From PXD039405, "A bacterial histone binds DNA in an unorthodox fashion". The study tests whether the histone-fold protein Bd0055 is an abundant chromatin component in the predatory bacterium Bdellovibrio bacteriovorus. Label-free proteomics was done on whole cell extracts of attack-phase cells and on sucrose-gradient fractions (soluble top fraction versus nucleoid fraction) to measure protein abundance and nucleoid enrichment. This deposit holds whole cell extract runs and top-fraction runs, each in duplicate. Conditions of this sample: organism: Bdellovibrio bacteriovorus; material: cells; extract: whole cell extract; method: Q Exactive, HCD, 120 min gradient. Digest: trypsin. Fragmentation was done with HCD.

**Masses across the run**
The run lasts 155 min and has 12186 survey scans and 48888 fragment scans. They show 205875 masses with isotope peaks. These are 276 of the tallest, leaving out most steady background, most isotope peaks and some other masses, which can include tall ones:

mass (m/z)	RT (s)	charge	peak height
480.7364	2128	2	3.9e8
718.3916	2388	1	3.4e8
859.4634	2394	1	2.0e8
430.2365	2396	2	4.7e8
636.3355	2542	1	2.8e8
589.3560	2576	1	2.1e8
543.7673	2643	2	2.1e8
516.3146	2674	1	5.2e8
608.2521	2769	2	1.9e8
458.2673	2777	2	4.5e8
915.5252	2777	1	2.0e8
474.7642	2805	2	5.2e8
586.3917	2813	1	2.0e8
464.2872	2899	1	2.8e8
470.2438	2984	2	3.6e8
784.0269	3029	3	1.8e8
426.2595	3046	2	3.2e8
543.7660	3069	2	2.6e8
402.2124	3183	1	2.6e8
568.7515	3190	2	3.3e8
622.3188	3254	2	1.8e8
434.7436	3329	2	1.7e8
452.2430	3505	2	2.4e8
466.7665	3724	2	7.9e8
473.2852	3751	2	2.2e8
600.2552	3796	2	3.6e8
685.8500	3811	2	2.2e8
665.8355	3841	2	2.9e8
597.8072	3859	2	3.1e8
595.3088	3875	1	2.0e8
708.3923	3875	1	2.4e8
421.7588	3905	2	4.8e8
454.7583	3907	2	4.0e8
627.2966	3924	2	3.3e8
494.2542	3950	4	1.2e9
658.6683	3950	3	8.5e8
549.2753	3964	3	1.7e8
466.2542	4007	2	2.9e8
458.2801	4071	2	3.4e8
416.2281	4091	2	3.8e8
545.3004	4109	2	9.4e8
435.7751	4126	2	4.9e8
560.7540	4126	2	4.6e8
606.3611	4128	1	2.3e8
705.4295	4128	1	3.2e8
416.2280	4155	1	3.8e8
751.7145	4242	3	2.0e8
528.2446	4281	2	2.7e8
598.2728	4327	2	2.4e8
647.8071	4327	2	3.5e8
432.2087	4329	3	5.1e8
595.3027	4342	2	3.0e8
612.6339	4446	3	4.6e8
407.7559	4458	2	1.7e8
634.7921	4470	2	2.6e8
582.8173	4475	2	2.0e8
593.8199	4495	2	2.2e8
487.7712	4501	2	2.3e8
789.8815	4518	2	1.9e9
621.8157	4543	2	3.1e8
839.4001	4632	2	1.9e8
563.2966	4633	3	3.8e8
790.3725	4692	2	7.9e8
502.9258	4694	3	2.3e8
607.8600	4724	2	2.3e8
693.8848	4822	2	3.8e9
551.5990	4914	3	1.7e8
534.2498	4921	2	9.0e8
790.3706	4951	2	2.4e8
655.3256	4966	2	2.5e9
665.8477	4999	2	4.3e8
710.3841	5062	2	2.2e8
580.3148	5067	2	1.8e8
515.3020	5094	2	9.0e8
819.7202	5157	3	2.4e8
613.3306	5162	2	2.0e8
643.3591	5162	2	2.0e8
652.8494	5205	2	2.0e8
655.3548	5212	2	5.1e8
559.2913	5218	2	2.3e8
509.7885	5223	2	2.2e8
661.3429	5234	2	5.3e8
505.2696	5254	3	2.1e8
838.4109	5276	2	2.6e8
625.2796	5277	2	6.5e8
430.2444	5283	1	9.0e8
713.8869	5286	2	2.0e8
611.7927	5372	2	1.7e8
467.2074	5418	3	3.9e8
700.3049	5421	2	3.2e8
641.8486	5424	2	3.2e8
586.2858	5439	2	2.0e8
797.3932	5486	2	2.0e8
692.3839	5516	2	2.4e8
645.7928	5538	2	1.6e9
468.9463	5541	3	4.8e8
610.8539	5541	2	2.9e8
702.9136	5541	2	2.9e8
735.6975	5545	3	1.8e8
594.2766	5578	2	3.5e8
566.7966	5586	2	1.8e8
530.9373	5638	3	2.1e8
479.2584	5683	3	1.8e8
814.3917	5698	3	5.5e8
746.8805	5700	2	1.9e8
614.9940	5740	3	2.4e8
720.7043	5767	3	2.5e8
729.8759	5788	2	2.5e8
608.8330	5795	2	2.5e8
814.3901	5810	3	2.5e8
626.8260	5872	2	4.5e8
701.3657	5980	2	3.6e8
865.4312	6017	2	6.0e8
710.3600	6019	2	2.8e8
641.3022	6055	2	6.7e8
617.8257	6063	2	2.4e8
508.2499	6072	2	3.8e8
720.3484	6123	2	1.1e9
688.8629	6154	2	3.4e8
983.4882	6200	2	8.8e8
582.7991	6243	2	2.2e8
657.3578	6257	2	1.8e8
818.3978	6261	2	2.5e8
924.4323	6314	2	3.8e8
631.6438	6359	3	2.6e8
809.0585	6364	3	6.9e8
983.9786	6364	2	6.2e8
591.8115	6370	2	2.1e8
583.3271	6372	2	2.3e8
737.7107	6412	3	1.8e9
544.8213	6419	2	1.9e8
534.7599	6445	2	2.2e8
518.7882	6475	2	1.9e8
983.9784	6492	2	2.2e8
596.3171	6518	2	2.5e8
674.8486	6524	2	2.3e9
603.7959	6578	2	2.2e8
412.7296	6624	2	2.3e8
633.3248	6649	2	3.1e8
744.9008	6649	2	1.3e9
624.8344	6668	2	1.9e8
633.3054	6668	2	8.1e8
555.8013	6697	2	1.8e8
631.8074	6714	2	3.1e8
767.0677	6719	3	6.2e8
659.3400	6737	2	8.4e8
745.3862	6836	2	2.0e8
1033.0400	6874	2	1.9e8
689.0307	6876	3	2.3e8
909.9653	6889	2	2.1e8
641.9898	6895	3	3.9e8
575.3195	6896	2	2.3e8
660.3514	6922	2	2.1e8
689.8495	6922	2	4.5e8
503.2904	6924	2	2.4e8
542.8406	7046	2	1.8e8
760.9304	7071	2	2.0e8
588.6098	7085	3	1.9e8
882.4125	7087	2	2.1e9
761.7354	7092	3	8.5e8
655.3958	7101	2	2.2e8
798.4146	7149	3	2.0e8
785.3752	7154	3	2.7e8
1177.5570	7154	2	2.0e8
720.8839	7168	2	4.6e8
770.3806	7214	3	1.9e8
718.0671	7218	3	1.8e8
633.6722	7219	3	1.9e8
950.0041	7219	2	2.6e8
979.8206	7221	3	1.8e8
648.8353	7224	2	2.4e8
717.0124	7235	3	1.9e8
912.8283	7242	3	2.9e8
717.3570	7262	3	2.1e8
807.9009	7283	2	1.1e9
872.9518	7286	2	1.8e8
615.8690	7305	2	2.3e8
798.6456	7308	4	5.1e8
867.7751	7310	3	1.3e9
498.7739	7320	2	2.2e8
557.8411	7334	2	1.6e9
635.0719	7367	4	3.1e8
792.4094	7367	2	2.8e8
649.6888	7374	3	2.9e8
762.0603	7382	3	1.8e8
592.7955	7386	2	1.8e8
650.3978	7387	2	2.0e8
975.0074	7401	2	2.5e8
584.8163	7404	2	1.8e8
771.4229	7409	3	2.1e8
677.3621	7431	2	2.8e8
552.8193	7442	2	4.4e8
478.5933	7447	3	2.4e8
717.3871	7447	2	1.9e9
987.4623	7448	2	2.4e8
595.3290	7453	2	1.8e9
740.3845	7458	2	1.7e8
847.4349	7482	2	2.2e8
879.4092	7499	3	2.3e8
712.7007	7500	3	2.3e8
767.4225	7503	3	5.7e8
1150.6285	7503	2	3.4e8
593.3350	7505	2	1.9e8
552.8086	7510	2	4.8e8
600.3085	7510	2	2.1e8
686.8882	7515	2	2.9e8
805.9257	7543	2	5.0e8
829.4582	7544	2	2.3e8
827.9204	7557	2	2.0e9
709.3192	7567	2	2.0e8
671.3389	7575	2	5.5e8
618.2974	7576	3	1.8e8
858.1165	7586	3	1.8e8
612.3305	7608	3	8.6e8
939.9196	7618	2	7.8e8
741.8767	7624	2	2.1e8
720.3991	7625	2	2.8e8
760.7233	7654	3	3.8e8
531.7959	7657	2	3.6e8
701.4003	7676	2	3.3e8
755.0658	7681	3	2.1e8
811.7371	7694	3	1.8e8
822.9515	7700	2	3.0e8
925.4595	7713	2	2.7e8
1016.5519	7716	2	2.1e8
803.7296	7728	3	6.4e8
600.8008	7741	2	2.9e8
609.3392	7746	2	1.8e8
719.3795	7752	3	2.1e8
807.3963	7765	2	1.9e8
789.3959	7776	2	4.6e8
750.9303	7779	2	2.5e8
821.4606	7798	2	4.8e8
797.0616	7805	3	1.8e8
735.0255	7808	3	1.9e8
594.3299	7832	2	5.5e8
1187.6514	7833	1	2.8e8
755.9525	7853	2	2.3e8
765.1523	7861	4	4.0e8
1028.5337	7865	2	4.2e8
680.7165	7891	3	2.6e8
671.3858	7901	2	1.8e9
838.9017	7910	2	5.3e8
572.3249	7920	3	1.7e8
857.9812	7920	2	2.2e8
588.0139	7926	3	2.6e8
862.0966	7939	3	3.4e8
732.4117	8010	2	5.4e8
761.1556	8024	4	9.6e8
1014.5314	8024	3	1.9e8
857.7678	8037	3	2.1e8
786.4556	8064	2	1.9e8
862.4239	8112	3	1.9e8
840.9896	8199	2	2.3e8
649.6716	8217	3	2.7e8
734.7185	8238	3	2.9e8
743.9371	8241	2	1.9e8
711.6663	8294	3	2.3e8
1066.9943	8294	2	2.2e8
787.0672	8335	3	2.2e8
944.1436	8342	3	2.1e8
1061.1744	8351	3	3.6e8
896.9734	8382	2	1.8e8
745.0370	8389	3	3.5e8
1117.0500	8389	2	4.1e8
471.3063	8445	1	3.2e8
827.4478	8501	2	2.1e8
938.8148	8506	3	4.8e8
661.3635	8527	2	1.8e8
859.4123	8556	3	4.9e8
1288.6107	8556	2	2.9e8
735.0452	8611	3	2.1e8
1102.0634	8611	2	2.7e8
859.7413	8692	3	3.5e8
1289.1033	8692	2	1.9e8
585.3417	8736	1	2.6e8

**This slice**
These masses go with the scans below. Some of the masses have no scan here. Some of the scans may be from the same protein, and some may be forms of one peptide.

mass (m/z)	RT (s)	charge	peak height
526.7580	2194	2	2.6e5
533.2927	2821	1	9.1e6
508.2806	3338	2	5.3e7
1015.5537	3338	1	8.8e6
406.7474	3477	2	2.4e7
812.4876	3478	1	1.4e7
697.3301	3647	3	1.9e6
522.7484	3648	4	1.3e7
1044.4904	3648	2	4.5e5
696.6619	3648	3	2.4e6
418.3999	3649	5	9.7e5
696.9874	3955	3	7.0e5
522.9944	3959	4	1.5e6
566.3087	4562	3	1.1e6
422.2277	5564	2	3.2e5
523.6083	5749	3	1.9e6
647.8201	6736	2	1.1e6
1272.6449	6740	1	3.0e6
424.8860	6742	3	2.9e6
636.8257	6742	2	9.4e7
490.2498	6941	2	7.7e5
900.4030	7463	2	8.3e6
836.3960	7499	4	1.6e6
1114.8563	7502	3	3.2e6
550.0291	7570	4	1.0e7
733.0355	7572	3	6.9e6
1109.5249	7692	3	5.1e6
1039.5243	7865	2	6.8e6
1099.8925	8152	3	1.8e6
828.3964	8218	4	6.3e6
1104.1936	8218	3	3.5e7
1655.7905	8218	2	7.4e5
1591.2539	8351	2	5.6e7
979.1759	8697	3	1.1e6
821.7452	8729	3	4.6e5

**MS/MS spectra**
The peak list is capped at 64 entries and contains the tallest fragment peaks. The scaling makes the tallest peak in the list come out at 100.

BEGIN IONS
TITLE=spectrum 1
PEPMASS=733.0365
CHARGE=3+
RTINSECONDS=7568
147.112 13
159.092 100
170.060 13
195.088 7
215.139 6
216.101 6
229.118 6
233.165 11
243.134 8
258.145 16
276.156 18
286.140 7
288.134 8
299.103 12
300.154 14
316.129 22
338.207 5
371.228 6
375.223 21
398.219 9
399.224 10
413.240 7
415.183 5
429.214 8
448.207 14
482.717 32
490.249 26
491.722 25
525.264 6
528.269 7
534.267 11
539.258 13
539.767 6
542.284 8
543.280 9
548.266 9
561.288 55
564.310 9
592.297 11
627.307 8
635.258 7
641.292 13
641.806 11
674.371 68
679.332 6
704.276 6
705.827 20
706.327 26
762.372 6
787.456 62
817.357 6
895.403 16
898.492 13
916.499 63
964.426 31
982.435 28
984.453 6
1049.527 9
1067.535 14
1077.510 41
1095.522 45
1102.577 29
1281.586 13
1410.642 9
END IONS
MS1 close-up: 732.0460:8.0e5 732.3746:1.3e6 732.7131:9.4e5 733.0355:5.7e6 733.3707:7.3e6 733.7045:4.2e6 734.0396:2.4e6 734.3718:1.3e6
Annotated peaks: y1 147.112, y2 276.156, y3 375.223, y4 490.249, y5 561.288, y6 674.371, y7 787.456, y8 916.499, y9 1102.577, b3 398.219, b5 592.297, b6 679.332, b8 895.403, b8++ 448.207, b9 982.435, b9++ 491.722, b10 1095.522, b10++ 548.266, b11 1281.586, b12 1410.642, b12++ 705.827, b13++ 762.372, y2-H2O 258.145, y5-H2O 543.280, y8-H2O 898.492, b9-H2O 964.426, b9-H2O++ 482.717, b10-H2O 1077.510, b10-H2O++ 539.258, a2 233.165, int. HG 195.088, int. EI-CO 215.139, int. VE 229.118, int. EI 243.134, int. ADV 286.140, int. WE-CO 288.134, int. LAD 300.154, int. WE 316.129, int. LADV 399.224, int. ILAD 413.240, int. ADVE 415.183, int. LWE 429.214, imm. W 159.092, b12++ 13C 706.327
Leading candidate: FLHGHSTDSLWEILADVEK
Probability correct: 99%
Alternatives: nothing close
From: Uncharacterized protein (Bd2672, Q6MJU6)

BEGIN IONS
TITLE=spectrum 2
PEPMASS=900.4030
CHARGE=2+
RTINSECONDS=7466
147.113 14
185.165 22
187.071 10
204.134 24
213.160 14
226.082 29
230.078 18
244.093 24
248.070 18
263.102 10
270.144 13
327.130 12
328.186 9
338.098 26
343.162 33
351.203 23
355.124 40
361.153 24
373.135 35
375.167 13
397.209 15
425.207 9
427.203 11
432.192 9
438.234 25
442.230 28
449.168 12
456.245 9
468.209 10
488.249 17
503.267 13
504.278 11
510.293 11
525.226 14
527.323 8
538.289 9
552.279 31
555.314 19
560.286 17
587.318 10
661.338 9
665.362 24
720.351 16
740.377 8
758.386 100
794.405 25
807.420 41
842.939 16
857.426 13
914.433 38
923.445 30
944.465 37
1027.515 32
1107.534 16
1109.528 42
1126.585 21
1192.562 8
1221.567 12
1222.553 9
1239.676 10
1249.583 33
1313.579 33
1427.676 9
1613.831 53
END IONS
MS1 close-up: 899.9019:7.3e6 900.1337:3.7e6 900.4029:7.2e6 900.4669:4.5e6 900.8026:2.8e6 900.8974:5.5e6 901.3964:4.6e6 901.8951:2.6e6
Annotated peaks: y1 147.113, y2 204.134, y3 351.203, y4 438.234, y5 552.279, y6 665.362, y7 794.405, y8 923.445, y9 1109.528, y11 1313.579, b2 244.093, b3 373.135, y10-CH4SO 1192.562, y11-CH4SO 1249.583, b2-H2O 226.082, b3-H2O 355.124, b4-H2O 468.209, b5-H2O 525.226
Leading candidate: ENELGM(+15.99)WEELNSFGK isolated at M+1
Probability correct: 99%
Alternatives: nothing close
From: Uncharacterized protein (Bd2672, Q6MJU6)

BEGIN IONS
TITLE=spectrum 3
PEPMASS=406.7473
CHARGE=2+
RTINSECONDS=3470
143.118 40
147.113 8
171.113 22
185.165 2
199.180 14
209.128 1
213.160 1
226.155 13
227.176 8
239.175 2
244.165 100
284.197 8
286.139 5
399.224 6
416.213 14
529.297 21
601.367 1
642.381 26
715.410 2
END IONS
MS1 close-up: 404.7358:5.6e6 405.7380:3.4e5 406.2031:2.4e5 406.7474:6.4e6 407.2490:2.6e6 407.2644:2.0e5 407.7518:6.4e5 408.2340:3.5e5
Annotated peaks: y1 147.113, y2 244.165, y4 416.213, y5 529.297, y6 642.381, b2 171.113, b3 284.197, y2-H2O 226.155, a2 143.118, int. VI-CO 185.165, int. II-CO 199.180, int. VI 213.160, int. II 227.176, int. IGD 286.139, int. IIGD 399.224
Leading candidate: AVIIGDPK
Probability correct: 99%
Alternatives: nothing close
From: Leucine dehydrogenase (Bd2028, Q6MLI1)

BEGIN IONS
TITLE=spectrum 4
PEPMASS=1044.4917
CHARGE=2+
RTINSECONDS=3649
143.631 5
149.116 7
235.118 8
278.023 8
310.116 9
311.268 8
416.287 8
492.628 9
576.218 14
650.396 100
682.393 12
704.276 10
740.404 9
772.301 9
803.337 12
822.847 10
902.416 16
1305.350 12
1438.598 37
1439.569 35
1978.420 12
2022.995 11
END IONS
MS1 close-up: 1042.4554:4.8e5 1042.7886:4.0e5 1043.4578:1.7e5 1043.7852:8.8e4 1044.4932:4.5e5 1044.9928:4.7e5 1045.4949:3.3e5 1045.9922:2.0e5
Annotated peaks: y4 416.287, y6 650.396, b3 310.116, b5 576.218, b6 704.276, b7 803.337, b8 902.416, b12 1438.598, int. PH 235.118
Leading candidate: HGDHEQVVFC(+57.02)NDPHVGLK
Probability correct: 90%
Alternatives: nothing close
From: Leucine dehydrogenase (Bd2028, Q6MLI1)

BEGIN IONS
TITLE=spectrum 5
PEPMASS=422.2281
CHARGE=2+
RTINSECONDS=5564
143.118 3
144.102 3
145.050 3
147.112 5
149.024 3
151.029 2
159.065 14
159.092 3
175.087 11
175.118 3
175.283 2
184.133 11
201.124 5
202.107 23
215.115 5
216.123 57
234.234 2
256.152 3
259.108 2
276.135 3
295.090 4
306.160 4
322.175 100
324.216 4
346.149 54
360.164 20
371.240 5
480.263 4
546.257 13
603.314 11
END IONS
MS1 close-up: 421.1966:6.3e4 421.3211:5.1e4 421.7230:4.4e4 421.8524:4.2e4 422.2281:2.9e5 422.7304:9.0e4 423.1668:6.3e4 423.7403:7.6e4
Annotated peaks: none made
Leading candidate: unidentified

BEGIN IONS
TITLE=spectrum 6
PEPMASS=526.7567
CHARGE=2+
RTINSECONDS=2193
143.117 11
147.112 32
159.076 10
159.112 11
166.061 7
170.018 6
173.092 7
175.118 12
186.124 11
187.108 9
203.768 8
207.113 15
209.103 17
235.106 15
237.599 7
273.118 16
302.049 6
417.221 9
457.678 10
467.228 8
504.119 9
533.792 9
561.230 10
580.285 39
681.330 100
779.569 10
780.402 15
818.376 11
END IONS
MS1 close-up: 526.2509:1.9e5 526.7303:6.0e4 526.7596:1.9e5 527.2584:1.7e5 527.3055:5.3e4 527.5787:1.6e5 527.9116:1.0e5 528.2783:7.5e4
Annotated peaks: y1 175.118, y3 417.221, y4 580.285, y5 681.330, y6 780.402, b2 159.076, b3 273.118, y8-H2O++ 467.228
Leading candidate: TGNVTYNQR
Probability correct: 90%
Alternatives: nothing close
From: Uncharacterized protein (Bd0319, Q6MQY3)

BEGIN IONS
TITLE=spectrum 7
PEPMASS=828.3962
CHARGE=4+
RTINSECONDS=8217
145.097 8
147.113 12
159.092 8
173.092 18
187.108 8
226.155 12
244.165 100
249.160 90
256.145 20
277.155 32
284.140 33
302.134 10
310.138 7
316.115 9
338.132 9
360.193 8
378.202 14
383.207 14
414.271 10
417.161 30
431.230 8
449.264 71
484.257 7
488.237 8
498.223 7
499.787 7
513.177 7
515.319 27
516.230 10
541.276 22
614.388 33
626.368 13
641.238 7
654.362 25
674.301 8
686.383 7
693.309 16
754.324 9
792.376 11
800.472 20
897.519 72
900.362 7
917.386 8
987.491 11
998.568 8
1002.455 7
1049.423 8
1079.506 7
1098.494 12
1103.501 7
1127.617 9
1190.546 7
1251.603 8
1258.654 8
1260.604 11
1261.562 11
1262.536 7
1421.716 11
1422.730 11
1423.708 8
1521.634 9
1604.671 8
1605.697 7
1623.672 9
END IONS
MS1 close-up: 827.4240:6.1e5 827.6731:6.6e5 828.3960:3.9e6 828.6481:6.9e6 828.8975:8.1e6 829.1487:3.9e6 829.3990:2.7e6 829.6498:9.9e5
Annotated peaks: y1 147.113, y2 244.165, y4 414.271, y5 515.319, y6 614.388, y7 800.472, y8 897.519, y8++ 449.264, y9 998.568, y9++ 499.787, y10 1127.617, y11 1258.654, y12 1421.716, b2 277.155, b3 378.202, b6 693.309, b7 792.376, y2-H2O 226.155, y18-NH3++ 1079.506, b3-H2O 360.193, b4-H2O 431.230, a2 249.160, int. TA-CO 145.097, int. TA 173.092, int. SV 187.108, int. PW-CO 256.145, int. PW 284.140, int. TAE 302.134, int. AED 316.115, int. PWV 383.207, int. TAED 417.161, int. TPWV 484.257, int. DMEH 513.177, int. PWVTG 541.276, int. PWVTGI 654.362, imm. W 159.092, y12 13C 1422.730
Leading candidate: YITAEDVGTSVQDMEHIYMETPWVTGIPK
Probability correct: 99%
Alternatives: nothing close
From: Leucine dehydrogenase (Bd2028, Q6MLI1)

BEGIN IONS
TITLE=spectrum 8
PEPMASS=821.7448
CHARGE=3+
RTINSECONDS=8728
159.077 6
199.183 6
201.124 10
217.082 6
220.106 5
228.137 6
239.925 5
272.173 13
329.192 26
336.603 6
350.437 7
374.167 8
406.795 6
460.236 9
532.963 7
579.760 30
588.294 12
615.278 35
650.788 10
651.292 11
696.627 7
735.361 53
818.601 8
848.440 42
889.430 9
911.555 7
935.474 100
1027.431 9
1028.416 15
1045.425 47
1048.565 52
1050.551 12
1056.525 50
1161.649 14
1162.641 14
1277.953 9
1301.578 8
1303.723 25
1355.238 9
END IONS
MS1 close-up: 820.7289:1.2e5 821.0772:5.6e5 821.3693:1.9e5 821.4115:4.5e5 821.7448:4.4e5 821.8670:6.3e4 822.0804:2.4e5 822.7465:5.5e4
Annotated peaks: y2 272.173, y3 329.192, y4 460.236, y5 588.294, y6 735.361, y7 848.440, y8 935.474, y9 1048.565, y10 1161.649, y12 1303.723, b2 159.077, b4 374.167, b12 1045.425, int. IS 201.124
Leading candidate: ASNTQGGDDAAGIAALISLFQMGPR isolated at M+2
Probability correct: 99%
Alternatives: nothing close
From: Uncharacterized protein (Bd0319, Q6MQY3)

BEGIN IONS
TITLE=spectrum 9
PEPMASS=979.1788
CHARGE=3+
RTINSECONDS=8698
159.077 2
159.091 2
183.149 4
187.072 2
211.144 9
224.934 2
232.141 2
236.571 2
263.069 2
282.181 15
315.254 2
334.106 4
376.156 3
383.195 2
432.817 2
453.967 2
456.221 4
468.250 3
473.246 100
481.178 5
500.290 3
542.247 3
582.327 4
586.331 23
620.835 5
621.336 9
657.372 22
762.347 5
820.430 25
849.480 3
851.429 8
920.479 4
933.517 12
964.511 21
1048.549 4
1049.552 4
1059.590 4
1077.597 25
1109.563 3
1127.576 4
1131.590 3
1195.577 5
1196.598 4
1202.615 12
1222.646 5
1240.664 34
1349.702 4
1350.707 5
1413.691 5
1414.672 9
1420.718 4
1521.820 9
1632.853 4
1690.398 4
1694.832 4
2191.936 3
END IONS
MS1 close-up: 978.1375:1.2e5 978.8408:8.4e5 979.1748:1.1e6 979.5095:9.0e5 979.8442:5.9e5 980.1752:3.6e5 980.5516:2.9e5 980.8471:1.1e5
Annotated peaks: y2 232.141, y5 473.246, y6 586.331, y7 657.372, y8 820.430, y9 933.517, y10 1048.549, y11 1195.577, y13 1413.691, b2 211.144, b7 582.327, b10 849.480, b11 964.511, b12 1077.597, b13 1240.664, b16 1521.820, y5-NH3 456.221, y12-CH4SO 1202.615, y14-CH4SO 1420.718, b8-H2O 621.336, b12-H2O 1059.590, b13-H2O 1222.646, a2 183.149, int. M(+15.99)D 263.069, int. PLA 282.181, int. AM(+15.99)D 334.106, int. M(+15.99)DL 376.156, int. GPLD 383.195, int. FAM(+15.99)D 481.178, int. PLAFA 500.290, y10 13C 1049.552
Leading candidate: IPGAGSVGPLDIYPLAFAM(+15.99)DLYALPGSGR isolated at M+1
Probability correct: 98%
Alternatives: nothing close
From: Uncharacterized protein (Bd2672, Q6MJU6)

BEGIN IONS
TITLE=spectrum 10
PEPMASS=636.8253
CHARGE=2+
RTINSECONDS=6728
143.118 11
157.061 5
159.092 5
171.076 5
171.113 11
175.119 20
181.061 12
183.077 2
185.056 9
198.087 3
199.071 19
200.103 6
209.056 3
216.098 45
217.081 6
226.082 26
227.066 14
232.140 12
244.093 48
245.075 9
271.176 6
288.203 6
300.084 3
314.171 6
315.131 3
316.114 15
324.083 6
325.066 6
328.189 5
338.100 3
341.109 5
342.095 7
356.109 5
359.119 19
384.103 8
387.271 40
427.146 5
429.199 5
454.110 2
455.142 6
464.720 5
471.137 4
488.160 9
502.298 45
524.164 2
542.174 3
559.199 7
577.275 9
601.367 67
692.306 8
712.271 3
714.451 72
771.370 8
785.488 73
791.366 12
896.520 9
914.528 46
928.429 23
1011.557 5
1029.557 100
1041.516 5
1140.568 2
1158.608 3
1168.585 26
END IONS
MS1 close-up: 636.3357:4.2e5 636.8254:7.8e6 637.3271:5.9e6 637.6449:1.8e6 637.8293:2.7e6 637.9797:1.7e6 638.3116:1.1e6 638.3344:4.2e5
Annotated peaks: y1 175.119, y2 288.203, y3 387.271, y4 502.298, y5 601.367, y6 714.451, y7 785.488, y8 914.528, y9 1029.557, y10 1158.608, b2 244.093, b3 359.119, b4 488.160, b5 559.199, y2-NH3 271.176, y8-H2O 896.520, b2-H2O 226.082, b2-NH3 227.066, b3-H2O 341.109, b3-NH3 342.095, b4-NH3 471.137, b5-NH3 542.174, a2 216.098, int. ED-CO 217.081, int. ED 245.075, int. EAL 314.171, int. DEA 316.114, int. LVD 328.189, int. DEAL 429.199
Leading candidate: NEDEALVDVLR
Probability correct: 99%
Alternatives: nothing close
From: Leucine dehydrogenase (Bd2028, Q6MLI1)

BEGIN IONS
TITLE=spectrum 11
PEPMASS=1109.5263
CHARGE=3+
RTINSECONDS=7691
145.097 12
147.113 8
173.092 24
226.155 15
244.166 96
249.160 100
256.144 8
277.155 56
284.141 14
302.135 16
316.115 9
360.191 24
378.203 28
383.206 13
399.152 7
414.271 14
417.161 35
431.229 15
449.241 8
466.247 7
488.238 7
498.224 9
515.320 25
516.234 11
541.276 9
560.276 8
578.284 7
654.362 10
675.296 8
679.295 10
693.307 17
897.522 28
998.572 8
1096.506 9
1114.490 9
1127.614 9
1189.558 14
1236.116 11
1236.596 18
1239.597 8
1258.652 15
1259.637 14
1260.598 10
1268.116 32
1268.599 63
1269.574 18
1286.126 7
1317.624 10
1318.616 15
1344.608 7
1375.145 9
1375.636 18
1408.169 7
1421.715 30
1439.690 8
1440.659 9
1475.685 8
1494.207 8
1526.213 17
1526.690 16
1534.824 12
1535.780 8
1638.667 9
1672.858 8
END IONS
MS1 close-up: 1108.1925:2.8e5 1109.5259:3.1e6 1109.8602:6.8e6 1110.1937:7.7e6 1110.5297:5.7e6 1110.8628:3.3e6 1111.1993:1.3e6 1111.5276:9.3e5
Against scan 7, the neutral mass is about 16.00 Da heavier. The peaks in common include that scan's y2, y4, y5, y8, y9, y10, y11 and y12.
Annotated peaks: y1 147.113, y2 244.166, y4 414.271, y5 515.320, y8 897.522, y9 998.572, y10 1127.614, y11 1258.652, y12 1421.715, y13 1534.824, y21++ 1239.597, y22++ 1268.116, y23++ 1317.624, y24++ 1375.145, y25++ 1439.690, b2 277.155, b3 378.203, b4 449.241, b5 578.284, b6 693.307, b14 1526.690, y2-H2O 226.155, b3-H2O 360.191, b4-H2O 431.229, b5-H2O 560.276, b6-H2O 675.296, b15-NH3 1638.667, a2 249.160, int. TA-CO 145.097, int. TA 173.092, int. PW-CO 256.144, int. PW 284.141, int. TAE 302.135, int. AED 316.115, int. PWV 383.206, int. TAED 417.161, int. PWVTG 541.276, int. PWVTGI 654.362, y24++ 13C 1375.636
Leading candidate: YITAEDVGTSVQDM(+15.99)EHIYMETPWVTGIPK
Probability correct: 99%
Alternatives: nothing close
From: Leucine dehydrogenase (Bd2028, Q6MLI1)

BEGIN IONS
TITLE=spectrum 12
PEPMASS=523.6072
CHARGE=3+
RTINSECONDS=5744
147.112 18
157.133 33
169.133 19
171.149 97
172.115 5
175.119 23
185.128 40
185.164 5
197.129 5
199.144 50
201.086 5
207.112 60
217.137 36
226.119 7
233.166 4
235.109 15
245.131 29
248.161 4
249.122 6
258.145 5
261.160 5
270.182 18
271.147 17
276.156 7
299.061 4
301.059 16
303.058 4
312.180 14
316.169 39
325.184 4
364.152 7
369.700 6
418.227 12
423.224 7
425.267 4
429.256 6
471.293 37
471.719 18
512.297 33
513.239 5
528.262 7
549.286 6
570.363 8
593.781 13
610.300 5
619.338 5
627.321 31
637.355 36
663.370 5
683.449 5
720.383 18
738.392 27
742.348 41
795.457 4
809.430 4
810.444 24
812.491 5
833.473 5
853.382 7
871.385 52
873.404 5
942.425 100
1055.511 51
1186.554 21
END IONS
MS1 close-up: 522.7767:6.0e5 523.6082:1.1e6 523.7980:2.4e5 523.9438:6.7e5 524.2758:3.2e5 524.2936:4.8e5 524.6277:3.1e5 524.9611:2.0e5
Annotated peaks: y1 175.119, y2 312.180, y3 425.267, y4 512.297, y5 627.321, y6 742.348, y7 871.385, y8 942.425, y8++ 471.719, y9 1055.511, y9++ 528.262, y10 1186.554, y10++ 593.781, b2 199.144, b3 270.182, y5-NH3 610.300, y7-H2O 853.382, a2 171.149, int. AL-CO 157.133, int. AL 185.128, int. AE 201.086, int. LM-CO 217.137, int. LM 245.131, int. ALM 316.169, int. ALML 429.256
Leading candidate: VVALMLAEDDSIHR
Probability correct: 99%
Alternatives: nothing close
From: Uncharacterized protein (Bd2672, Q6MJU6)

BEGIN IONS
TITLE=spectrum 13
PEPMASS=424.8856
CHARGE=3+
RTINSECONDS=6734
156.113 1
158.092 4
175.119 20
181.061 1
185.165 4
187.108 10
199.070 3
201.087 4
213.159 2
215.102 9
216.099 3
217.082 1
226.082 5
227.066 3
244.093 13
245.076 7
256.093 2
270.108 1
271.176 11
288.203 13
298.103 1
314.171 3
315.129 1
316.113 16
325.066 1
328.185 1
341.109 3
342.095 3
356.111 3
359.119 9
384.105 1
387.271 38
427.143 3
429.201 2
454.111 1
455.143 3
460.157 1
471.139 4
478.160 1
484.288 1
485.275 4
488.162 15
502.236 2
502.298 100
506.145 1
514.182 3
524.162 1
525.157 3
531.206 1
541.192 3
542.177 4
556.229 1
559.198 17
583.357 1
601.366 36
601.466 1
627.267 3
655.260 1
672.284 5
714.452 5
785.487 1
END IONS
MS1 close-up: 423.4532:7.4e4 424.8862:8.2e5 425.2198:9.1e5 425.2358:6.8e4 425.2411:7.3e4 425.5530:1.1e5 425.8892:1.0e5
The same neutral mass as scan 10, at another charge and at about the same time. The peaks in common include scan 10's b5, y1, y2, y3, y4, y5, y6 and y7.
Annotated peaks: y1 175.119, y2 288.203, y3 387.271, y4 502.298, y5 601.366, y6 714.452, y7 785.487, b2 244.093, b3 359.119, b4 488.162, b5 559.198, b6 672.284, y1-NH3 158.092, y2-NH3 271.176, y4-H2O 484.288, y4-NH3 485.275, y5-H2O 583.357, b2-H2O 226.082, b2-NH3 227.066, b3-H2O 341.109, b3-NH3 342.095, b4-NH3 471.139, b5-H2O 541.192, b5-NH3 542.177, b6-NH3 655.260, a2 216.099, a5 531.206, int. LV-CO 185.165, int. VD-CO 187.108, int. EA 201.087, int. LV 213.159, int. VD 215.102, int. ED-CO 217.082, int. ED 245.076, int. DEA-H2O 298.103, int. EAL 314.171, int. DEA 316.113, int. LVD 328.185
Leading candidate: NEDEALVDVLR
Probability correct: 99%
Alternatives: nothing close
From: Leucine dehydrogenase (Bd2028, Q6MLI1)

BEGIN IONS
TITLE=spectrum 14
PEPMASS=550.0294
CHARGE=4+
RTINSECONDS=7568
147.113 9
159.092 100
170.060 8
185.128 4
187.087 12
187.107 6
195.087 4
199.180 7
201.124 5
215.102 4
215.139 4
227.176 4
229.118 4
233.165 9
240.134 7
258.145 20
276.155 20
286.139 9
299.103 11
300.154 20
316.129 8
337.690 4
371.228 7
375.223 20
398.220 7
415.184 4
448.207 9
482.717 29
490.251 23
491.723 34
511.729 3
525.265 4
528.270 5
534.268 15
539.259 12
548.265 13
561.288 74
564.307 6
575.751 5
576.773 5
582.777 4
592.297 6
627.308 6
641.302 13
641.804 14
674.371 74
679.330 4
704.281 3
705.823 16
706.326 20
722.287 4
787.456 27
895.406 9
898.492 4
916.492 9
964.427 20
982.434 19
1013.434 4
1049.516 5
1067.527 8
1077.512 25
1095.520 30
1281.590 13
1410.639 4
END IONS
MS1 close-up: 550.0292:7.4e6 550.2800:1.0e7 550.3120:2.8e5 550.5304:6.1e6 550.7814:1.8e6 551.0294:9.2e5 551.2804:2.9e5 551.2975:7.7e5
The same neutral mass as scan 1, in a different charge state and at about the same time. Shared peaks include scan 1's y1, y2, y3, y4, y5, y6, y7 and y8.
Annotated peaks: y1 147.113, y2 276.155, y3 375.223, y4 490.251, y5 561.288, y6 674.371, y6++ 337.690, y7 787.456, y8 916.492, b3 398.220, b5 592.297, b6 679.330, b8 895.406, b8++ 448.207, b9 982.434, b9++ 491.723, b10 1095.520, b10++ 548.265, b11 1281.590, b11++ 641.302, b12 1410.639, b12++ 705.823, y2-H2O 258.145, y8-H2O 898.492, b9-H2O 964.427, b9-H2O++ 482.717, b10-H2O 1077.512, b10-H2O++ 539.259, a2 233.165, a5 564.307, a10 1067.527, int. LA 185.128, int. DV-CO 187.107, int. HG 195.087, int. IL-CO 199.180, int. SL 201.124, int. DV 215.102, int. IL 227.176, int. VE 229.118, int. ADV 286.139, int. LAD 300.154, int. WE 316.129, int. ADVE 415.184, imm. W 159.092, b11++ 13C 641.804, b12++ 13C 706.326
Leading candidate: FLHGHSTDSLWEILADVEK
Probability correct: 99%
Alternatives: nothing close
From: Uncharacterized protein (Bd2672, Q6MJU6)

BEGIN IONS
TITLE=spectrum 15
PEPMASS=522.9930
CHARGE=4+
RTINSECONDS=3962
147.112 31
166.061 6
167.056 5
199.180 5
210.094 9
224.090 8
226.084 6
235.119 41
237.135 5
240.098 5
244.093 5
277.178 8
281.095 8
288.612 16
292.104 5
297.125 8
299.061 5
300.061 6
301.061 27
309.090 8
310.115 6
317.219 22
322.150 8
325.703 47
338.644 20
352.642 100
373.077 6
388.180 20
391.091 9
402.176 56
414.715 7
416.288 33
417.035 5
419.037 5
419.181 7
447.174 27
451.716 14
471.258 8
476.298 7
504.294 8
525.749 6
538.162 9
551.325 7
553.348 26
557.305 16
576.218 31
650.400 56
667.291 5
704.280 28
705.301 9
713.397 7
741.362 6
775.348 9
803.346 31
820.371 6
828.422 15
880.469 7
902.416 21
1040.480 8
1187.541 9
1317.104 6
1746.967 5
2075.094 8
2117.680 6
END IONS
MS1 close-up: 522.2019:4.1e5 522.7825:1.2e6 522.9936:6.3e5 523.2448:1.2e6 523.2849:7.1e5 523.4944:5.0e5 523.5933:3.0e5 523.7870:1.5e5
Against scan 4, the neutral mass is about 0.97 Da heavier. The peaks in common include that scan's b3, b5, b6, b7, b8, y4 and y6.
Annotated peaks: y1 147.112, y3 317.219, y4 416.288, y5 553.348, y5++ 277.178, y6 650.400, y6++ 325.703, y9 1040.480, y10 1187.541, b3 310.115, b4 447.174, b4++ 224.090, b5 576.218, b5++ 288.612, b6 704.280, b6++ 352.642, b7 803.346, b7++ 402.176, b8 902.416, b8++ 451.716, b3-H2O 292.104, a4 419.181, a7 775.348, int. PH 235.119, int. HV 237.135, int. C(+57.02)N(+0.98)D 391.091, int. PHVGL 504.294, int. FC(+57.02)N(+0.98)D 538.162
Leading candidate: HGDHEQVVFC(+57.02)N(+0.98)DPHVGLK
Probability correct: 95%
Alternatives: nothing close
From: Leucine dehydrogenase (Bd2028, Q6MLI1)

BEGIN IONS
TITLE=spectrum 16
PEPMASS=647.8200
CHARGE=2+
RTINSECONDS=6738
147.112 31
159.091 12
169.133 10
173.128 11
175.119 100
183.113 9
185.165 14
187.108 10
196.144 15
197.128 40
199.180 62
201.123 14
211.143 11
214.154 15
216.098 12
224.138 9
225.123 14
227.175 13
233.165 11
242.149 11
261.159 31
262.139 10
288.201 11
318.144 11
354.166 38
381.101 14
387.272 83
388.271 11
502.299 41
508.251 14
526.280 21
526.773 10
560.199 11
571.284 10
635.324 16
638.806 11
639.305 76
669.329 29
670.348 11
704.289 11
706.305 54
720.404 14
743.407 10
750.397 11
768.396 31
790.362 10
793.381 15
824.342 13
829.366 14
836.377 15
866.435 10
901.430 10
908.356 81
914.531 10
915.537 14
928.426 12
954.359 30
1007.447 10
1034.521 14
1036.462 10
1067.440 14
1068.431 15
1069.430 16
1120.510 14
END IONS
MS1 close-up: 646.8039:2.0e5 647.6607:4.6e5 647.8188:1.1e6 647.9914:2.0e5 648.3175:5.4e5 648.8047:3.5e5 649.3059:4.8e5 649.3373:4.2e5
Against scan 10, this peptide measures about 21.99 Da heavier. Recurring here: that scan's y1, y2, y3, y4 and y8. Shifted by that mass: that scan's b3 to 381.101.
Annotated peaks: y1 175.119, y2 288.201, y3 387.272, y4 502.299, y8 914.531, y9++ 526.280, b3 381.101, b8 908.356, b9 1007.447, b10 1120.510, y9-NH3 1034.521, a2 216.098, prec-H2O++ 638.806, prec-NH3++ 639.305
Leading candidate: NEDEALVDVLR with a sodium ion in place of a proton (+21.982 Da); the site is not settled
Probability correct: 85%
Alternatives: nothing close
From: Leucine dehydrogenase (Bd2028, Q6MLI1)

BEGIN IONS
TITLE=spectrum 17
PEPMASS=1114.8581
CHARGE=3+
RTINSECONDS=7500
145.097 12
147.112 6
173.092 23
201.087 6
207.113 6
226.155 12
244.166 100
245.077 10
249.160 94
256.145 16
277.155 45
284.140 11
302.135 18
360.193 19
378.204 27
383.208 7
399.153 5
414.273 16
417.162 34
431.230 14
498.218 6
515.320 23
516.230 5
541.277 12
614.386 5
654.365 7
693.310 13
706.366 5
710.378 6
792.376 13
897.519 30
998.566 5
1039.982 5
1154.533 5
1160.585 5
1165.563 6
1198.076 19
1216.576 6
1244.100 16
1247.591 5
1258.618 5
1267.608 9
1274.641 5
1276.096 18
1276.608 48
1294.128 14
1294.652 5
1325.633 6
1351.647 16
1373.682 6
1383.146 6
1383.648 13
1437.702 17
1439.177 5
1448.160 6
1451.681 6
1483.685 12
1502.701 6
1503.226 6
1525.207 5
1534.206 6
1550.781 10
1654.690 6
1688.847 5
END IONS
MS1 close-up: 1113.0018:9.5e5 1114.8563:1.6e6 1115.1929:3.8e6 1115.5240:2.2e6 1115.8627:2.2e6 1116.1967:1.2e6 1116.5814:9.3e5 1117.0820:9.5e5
Compared with scan 11, this peptide measures about 16.00 Da heavier. Shared peaks include scan 11's b3, b6, y1, y2, y4, y5, y8 and y9. Shifted by that mass, divided by the ion's charge: scan 11's y11 to 1274.641, y12 to 1437.702, y21++ to 1247.591, y22++ to 1276.096, y23++ to 1325.633.
Annotated peaks: y1 147.112, y2 244.166, y4 414.273, y5 515.320, y6 614.386, y8 897.519, y9 998.566, y11 1274.641, y12 1437.702, y13 1550.781, y17++ 1039.982, y21++ 1247.591, y22++ 1276.096, y23++ 1325.633, y24++ 1383.146, b2 277.155, b3 378.204, b6 693.310, b7 792.376, y2-H2O 226.155, y22-CH4SO++ 1244.100, y27-NH3++ 1525.207, b3-H2O 360.193, b4-H2O 431.230, a2 249.160, int. TA-CO 145.097, int. TA 173.092, int. AE 201.087, int. ED 245.077, int. PW-CO 256.145, int. PW 284.140, int. TAE 302.135, int. PWV 383.208, int. TAED 417.162, int. PWVTG 541.277, int. PWVTGI 654.365, y22++ 13C 1276.608, y24++ 13C 1383.648
Leading candidate: YITAEDVGTSVQDM(+15.99)EHIYM(+15.99)ETPWVTGIPK
Probability correct: 99%
Alternatives: nothing close
From: Leucine dehydrogenase (Bd2028, Q6MLI1)

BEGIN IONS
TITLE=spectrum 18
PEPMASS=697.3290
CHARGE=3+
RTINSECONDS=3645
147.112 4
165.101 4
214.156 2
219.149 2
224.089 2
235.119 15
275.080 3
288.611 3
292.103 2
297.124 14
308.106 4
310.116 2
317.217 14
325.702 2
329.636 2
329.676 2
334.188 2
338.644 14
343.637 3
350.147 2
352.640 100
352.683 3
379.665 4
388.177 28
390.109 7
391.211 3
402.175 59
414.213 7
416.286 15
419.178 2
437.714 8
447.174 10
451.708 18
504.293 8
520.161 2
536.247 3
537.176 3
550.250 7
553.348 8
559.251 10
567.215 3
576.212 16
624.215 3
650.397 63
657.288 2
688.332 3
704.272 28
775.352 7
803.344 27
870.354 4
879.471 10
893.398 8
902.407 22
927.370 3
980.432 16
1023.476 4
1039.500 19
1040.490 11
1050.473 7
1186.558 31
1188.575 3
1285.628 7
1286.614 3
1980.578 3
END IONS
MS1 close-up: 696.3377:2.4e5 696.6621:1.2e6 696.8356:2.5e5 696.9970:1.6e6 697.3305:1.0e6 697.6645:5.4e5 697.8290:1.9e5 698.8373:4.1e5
Annotated peaks: y1 147.112, y3 317.217, y4 416.286, y5 553.348, y6 650.397, y6++ 325.702, y8 879.471, y9 1039.500, y10 1186.558, y11 1285.628, b3 310.116, b4 447.174, b4++ 224.089, b5 576.212, b5++ 288.611, b6 704.272, b6++ 352.640, b7 803.344, b7++ 402.175, b8 902.407, b8++ 451.708, b3-H2O 292.103, b6-H2O++ 343.637, a4 419.178, int. PH 235.119, int. C(+57.02)N 275.080, int. FC(+57.02) 308.106, int. PHV 334.188, int. DPH 350.147, int. C(+57.02)ND 390.109, int. PHVG 391.211, int. PHVGL 504.293, int. FC(+57.02)ND 537.176
Leading candidate: HGDHEQVVFC(+57.02)NDPHVGLK isolated at M+2
Probability correct: 99%
Alternatives: nothing close
From: Leucine dehydrogenase (Bd2028, Q6MLI1)

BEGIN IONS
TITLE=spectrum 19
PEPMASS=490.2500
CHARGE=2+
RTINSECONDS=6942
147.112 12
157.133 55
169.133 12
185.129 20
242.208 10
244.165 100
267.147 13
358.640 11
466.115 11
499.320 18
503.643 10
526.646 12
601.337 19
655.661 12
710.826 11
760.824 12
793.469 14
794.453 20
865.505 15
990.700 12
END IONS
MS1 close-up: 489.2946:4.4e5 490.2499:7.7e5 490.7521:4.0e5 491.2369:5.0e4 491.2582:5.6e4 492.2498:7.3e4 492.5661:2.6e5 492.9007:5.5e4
Annotated peaks: none made
Leading candidate: unidentified

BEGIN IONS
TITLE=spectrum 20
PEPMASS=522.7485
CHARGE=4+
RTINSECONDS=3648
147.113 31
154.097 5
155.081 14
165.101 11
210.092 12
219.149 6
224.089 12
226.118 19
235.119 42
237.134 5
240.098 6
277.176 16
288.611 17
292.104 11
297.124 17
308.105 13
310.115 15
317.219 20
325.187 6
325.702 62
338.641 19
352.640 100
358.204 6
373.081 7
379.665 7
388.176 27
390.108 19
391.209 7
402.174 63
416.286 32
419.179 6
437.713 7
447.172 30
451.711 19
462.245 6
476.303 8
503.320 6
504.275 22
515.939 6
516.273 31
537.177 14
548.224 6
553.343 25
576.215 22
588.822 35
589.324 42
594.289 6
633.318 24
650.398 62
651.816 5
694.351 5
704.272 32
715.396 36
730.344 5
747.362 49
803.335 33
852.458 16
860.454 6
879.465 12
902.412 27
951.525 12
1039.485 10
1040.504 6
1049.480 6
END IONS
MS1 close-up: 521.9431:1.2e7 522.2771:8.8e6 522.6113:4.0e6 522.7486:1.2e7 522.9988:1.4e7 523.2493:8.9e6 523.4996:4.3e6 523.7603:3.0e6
The same neutral mass as scan 4, at another charge and at about the same time. Shared peaks include scan 4's b3, b5, b6, b7, b8, y4 and y6.
Annotated peaks: y1 147.113, y3 317.219, y4 416.286, y5 553.343, y5++ 277.176, y6 650.398, y6++ 325.702, y8 879.465, y9 1039.485, b3 310.115, b4 447.172, b4++ 224.089, b5 576.215, b5++ 288.611, b6 704.272, b6++ 352.640, b7 803.335, b7++ 402.174, b8 902.412, b8++ 451.711, b9 1049.480, b3-H2O 292.104, a4 419.179, a5 548.224, int. PH 235.119, int. HV 237.134, int. FC(+57.02) 308.105, int. C(+57.02)ND 390.108, int. PHVG 391.209, int. FC(+57.02)ND 537.177
Leading candidate: HGDHEQVVFC(+57.02)NDPHVGLK
Probability correct: 99%
Alternatives: nothing close
From: Leucine dehydrogenase (Bd2028, Q6MLI1)

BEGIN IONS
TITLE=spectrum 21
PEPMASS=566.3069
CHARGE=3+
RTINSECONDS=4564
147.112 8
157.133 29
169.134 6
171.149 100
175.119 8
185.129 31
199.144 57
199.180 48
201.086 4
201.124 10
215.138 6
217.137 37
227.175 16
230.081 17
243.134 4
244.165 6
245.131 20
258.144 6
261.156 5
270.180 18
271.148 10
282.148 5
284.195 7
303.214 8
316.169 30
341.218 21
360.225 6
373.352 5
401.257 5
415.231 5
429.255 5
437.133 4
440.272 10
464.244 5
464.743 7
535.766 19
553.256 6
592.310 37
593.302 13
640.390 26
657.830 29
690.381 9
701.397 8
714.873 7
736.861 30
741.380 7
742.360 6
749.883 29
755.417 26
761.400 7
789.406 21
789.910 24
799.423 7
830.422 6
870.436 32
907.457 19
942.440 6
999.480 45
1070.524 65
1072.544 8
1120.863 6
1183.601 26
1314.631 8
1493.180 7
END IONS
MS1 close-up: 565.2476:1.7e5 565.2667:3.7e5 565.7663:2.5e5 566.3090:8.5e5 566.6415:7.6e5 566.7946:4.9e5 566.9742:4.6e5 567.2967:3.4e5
Against scan 12, the neutral mass is about 128.10 Da heavier. The peaks in common include that scan's b2 and b3. Moved by the same mass: that scan's y1 to 303.214 (y2 here), y2 to 440.272 (y3 here), y4 to 640.390 (y5 here), y5 to 755.417 (y6 here), y6 to 870.436 (y7 here).
Annotated peaks: y1 147.112, y2 303.214, y3 440.272, y5 640.390, y6 755.417, y7 870.436, y8 999.480, y9 1070.524, y9++ 535.766, y10 1183.601, y10++ 592.310, y11 1314.631, y11++ 657.830, y13++ 749.883, y14++ 799.423, b2 199.144, b3 270.180, y13-NH3++ 741.380, a2 171.149, int. AL-CO 157.133, int. AL 185.129, int. AE 201.086, int. SI 201.124, int. LM-CO 217.137, int. LM 245.131, int. VAL 284.195, int. ALM 316.169, int. ALML 429.255
Leading candidate: VVALMLAEDDSIHRK
Probability correct: 99%
Alternatives: nothing close
From: Uncharacterized protein (Bd2672, Q6MJU6)

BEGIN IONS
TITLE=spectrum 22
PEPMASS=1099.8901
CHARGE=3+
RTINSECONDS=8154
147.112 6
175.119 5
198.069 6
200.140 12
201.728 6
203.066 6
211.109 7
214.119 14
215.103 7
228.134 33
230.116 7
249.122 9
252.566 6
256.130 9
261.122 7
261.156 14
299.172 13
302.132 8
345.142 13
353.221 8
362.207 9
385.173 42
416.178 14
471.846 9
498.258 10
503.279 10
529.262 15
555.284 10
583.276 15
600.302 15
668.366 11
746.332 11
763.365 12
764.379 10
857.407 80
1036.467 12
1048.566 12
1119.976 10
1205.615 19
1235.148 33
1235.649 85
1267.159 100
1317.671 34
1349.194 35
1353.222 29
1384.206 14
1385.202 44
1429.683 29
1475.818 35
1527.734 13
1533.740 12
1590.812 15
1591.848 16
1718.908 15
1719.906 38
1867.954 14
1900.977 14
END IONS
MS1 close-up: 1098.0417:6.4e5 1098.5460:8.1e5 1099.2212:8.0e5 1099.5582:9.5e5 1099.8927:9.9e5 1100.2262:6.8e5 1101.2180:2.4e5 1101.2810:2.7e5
Annotated peaks: none made
Leading candidate: unidentified

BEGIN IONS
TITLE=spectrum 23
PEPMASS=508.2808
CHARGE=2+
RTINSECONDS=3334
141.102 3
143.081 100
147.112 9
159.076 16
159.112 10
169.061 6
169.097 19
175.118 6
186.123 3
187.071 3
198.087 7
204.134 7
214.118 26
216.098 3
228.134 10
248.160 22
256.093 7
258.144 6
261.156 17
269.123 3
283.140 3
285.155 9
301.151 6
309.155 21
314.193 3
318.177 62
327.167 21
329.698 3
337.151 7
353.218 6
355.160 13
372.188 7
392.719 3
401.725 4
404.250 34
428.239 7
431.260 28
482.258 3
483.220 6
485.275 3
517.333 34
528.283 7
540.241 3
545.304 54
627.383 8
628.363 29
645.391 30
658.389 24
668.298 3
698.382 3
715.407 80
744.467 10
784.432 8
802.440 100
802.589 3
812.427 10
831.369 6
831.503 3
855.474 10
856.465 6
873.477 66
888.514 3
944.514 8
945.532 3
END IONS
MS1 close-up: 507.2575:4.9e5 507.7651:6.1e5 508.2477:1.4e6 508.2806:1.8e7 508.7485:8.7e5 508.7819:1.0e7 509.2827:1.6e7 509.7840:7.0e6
Annotated peaks: y1 147.112, y2 204.134, y3 261.156, y4 318.177, y5 431.260, y6 545.304, y7 658.389, y7++ 329.698, y8 715.407, y9 802.440, y9++ 401.725, y10 873.477, y11 944.514, b2 143.081, b3 214.118, b4 301.151, b8 698.382, b10 812.427, y9-H2O 784.432, y9-H2O++ 392.719, y10-H2O 855.474, y10-H2O++ 428.239, b4-H2O 283.140, a3 186.123, int. AS 159.076, int. ASG-H2O 198.087, int. ASG 216.098, int. LN 228.134, int. SGL 258.144, int. GLN 285.155, int. SGLN 372.188
Leading candidate: AAASGLNLGGGK
Probability correct: 99%
Alternatives: nothing close
From: Leucine dehydrogenase (Bd2028, Q6MLI1)

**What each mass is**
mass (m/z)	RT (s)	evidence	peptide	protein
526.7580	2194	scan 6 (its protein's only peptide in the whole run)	TGNVTYNQR	Uncharacterized protein (Q6MQY3) (rests on one peptide)
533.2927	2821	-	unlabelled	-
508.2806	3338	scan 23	AAASGLNLGGGK	Leucine dehydrogenase (Q6MLI1)
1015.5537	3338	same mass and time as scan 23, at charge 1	AAASGLNLGGGK	Leucine dehydrogenase (Q6MLI1)
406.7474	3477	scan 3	AVIIGDPK	Leucine dehydrogenase (Q6MLI1)
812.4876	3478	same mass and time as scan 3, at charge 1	AVIIGDPK	Leucine dehydrogenase (Q6MLI1)
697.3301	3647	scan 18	HGDHEQVVFC(+57.02)NDPHVGLK isolated at M+2	Leucine dehydrogenase (Q6MLI1)
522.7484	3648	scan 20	HGDHEQVVFC(+57.02)NDPHVGLK	Leucine dehydrogenase (Q6MLI1)
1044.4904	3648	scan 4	HGDHEQVVFC(+57.02)NDPHVGLK	Leucine dehydrogenase (Q6MLI1)
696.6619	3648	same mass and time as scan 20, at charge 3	HGDHEQVVFC(+57.02)NDPHVGLK	Leucine dehydrogenase (Q6MLI1)
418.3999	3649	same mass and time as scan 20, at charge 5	HGDHEQVVFC(+57.02)NDPHVGLK	Leucine dehydrogenase (Q6MLI1)
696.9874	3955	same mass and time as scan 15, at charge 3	HGDHEQVVFC(+57.02)N(+0.98)DPHVGLK	Leucine dehydrogenase (Q6MLI1)
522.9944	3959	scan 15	HGDHEQVVFC(+57.02)N(+0.98)DPHVGLK	Leucine dehydrogenase (Q6MLI1)
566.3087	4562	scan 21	VVALMLAEDDSIHRK	Uncharacterized protein (Q6MJU6)
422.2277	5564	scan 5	unlabelled	-
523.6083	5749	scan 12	VVALMLAEDDSIHR	Uncharacterized protein (Q6MJU6)
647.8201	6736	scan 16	NEDEALVDVLR + a sodium ion in place of a proton (+21.982 Da) (site open)	Leucine dehydrogenase (Q6MLI1)
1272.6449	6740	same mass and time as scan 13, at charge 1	NEDEALVDVLR	Leucine dehydrogenase (Q6MLI1)
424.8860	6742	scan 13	NEDEALVDVLR	Leucine dehydrogenase (Q6MLI1)
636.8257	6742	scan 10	NEDEALVDVLR	Leucine dehydrogenase (Q6MLI1)
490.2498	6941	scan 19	unlabelled	-
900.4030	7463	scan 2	ENELGM(+15.99)WEELNSFGK isolated at M+1	Uncharacterized protein (Q6MJU6)
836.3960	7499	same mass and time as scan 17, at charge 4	YITAEDVGTSVQDM(+15.99)EHIYM(+15.99)ETPWVTGIPK	Leucine dehydrogenase (Q6MLI1)
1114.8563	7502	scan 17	YITAEDVGTSVQDM(+15.99)EHIYM(+15.99)ETPWVTGIPK	Leucine dehydrogenase (Q6MLI1)
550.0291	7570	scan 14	FLHGHSTDSLWEILADVEK	Uncharacterized protein (Q6MJU6)
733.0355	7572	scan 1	FLHGHSTDSLWEILADVEK	Uncharacterized protein (Q6MJU6)
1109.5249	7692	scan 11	YITAEDVGTSVQDM(+15.99)EHIYMETPWVTGIPK	Leucine dehydrogenase (Q6MLI1)
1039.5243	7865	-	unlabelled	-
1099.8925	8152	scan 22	unlabelled	-
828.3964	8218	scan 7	YITAEDVGTSVQDMEHIYMETPWVTGIPK	Leucine dehydrogenase (Q6MLI1)
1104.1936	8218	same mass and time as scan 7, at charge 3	YITAEDVGTSVQDMEHIYMETPWVTGIPK	Leucine dehydrogenase (Q6MLI1)
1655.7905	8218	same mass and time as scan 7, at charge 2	YITAEDVGTSVQDMEHIYMETPWVTGIPK	Leucine dehydrogenase (Q6MLI1)
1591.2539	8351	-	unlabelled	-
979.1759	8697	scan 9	IPGAGSVGPLDIYPLAFAM(+15.99)DLYALPGSGR isolated at M+1	Uncharacterized protein (Q6MJU6)
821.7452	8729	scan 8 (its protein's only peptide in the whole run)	ASNTQGGDDAAGIAALISLFQMGPR isolated at M+2	Uncharacterized protein (Q6MQY3) (rests on one peptide)

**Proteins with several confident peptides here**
- Scans 1, 2, 9, 12, 14 and 21: 5 peptides of Uncharacterized protein (Bd2672, Q6MJU6). These scans cover residues 16-30, 55-73, 126-140 and 146-174 of its 198 residues.
- Scans 3, 4, 7, 10, 11, 13, 15, 16, 17, 18, 20 and 23: 5 peptides of Leucine dehydrogenase (Bd2028, Q6MLI1). These scans cover residues 15-32, 56-66, 75-94 and 116-144 of its 376 residues.
- Scans 6 and 8: 2 peptides of Uncharacterized protein (Bd0319, Q6MQY3). These scans cover residues 100-133 of its 201 residues.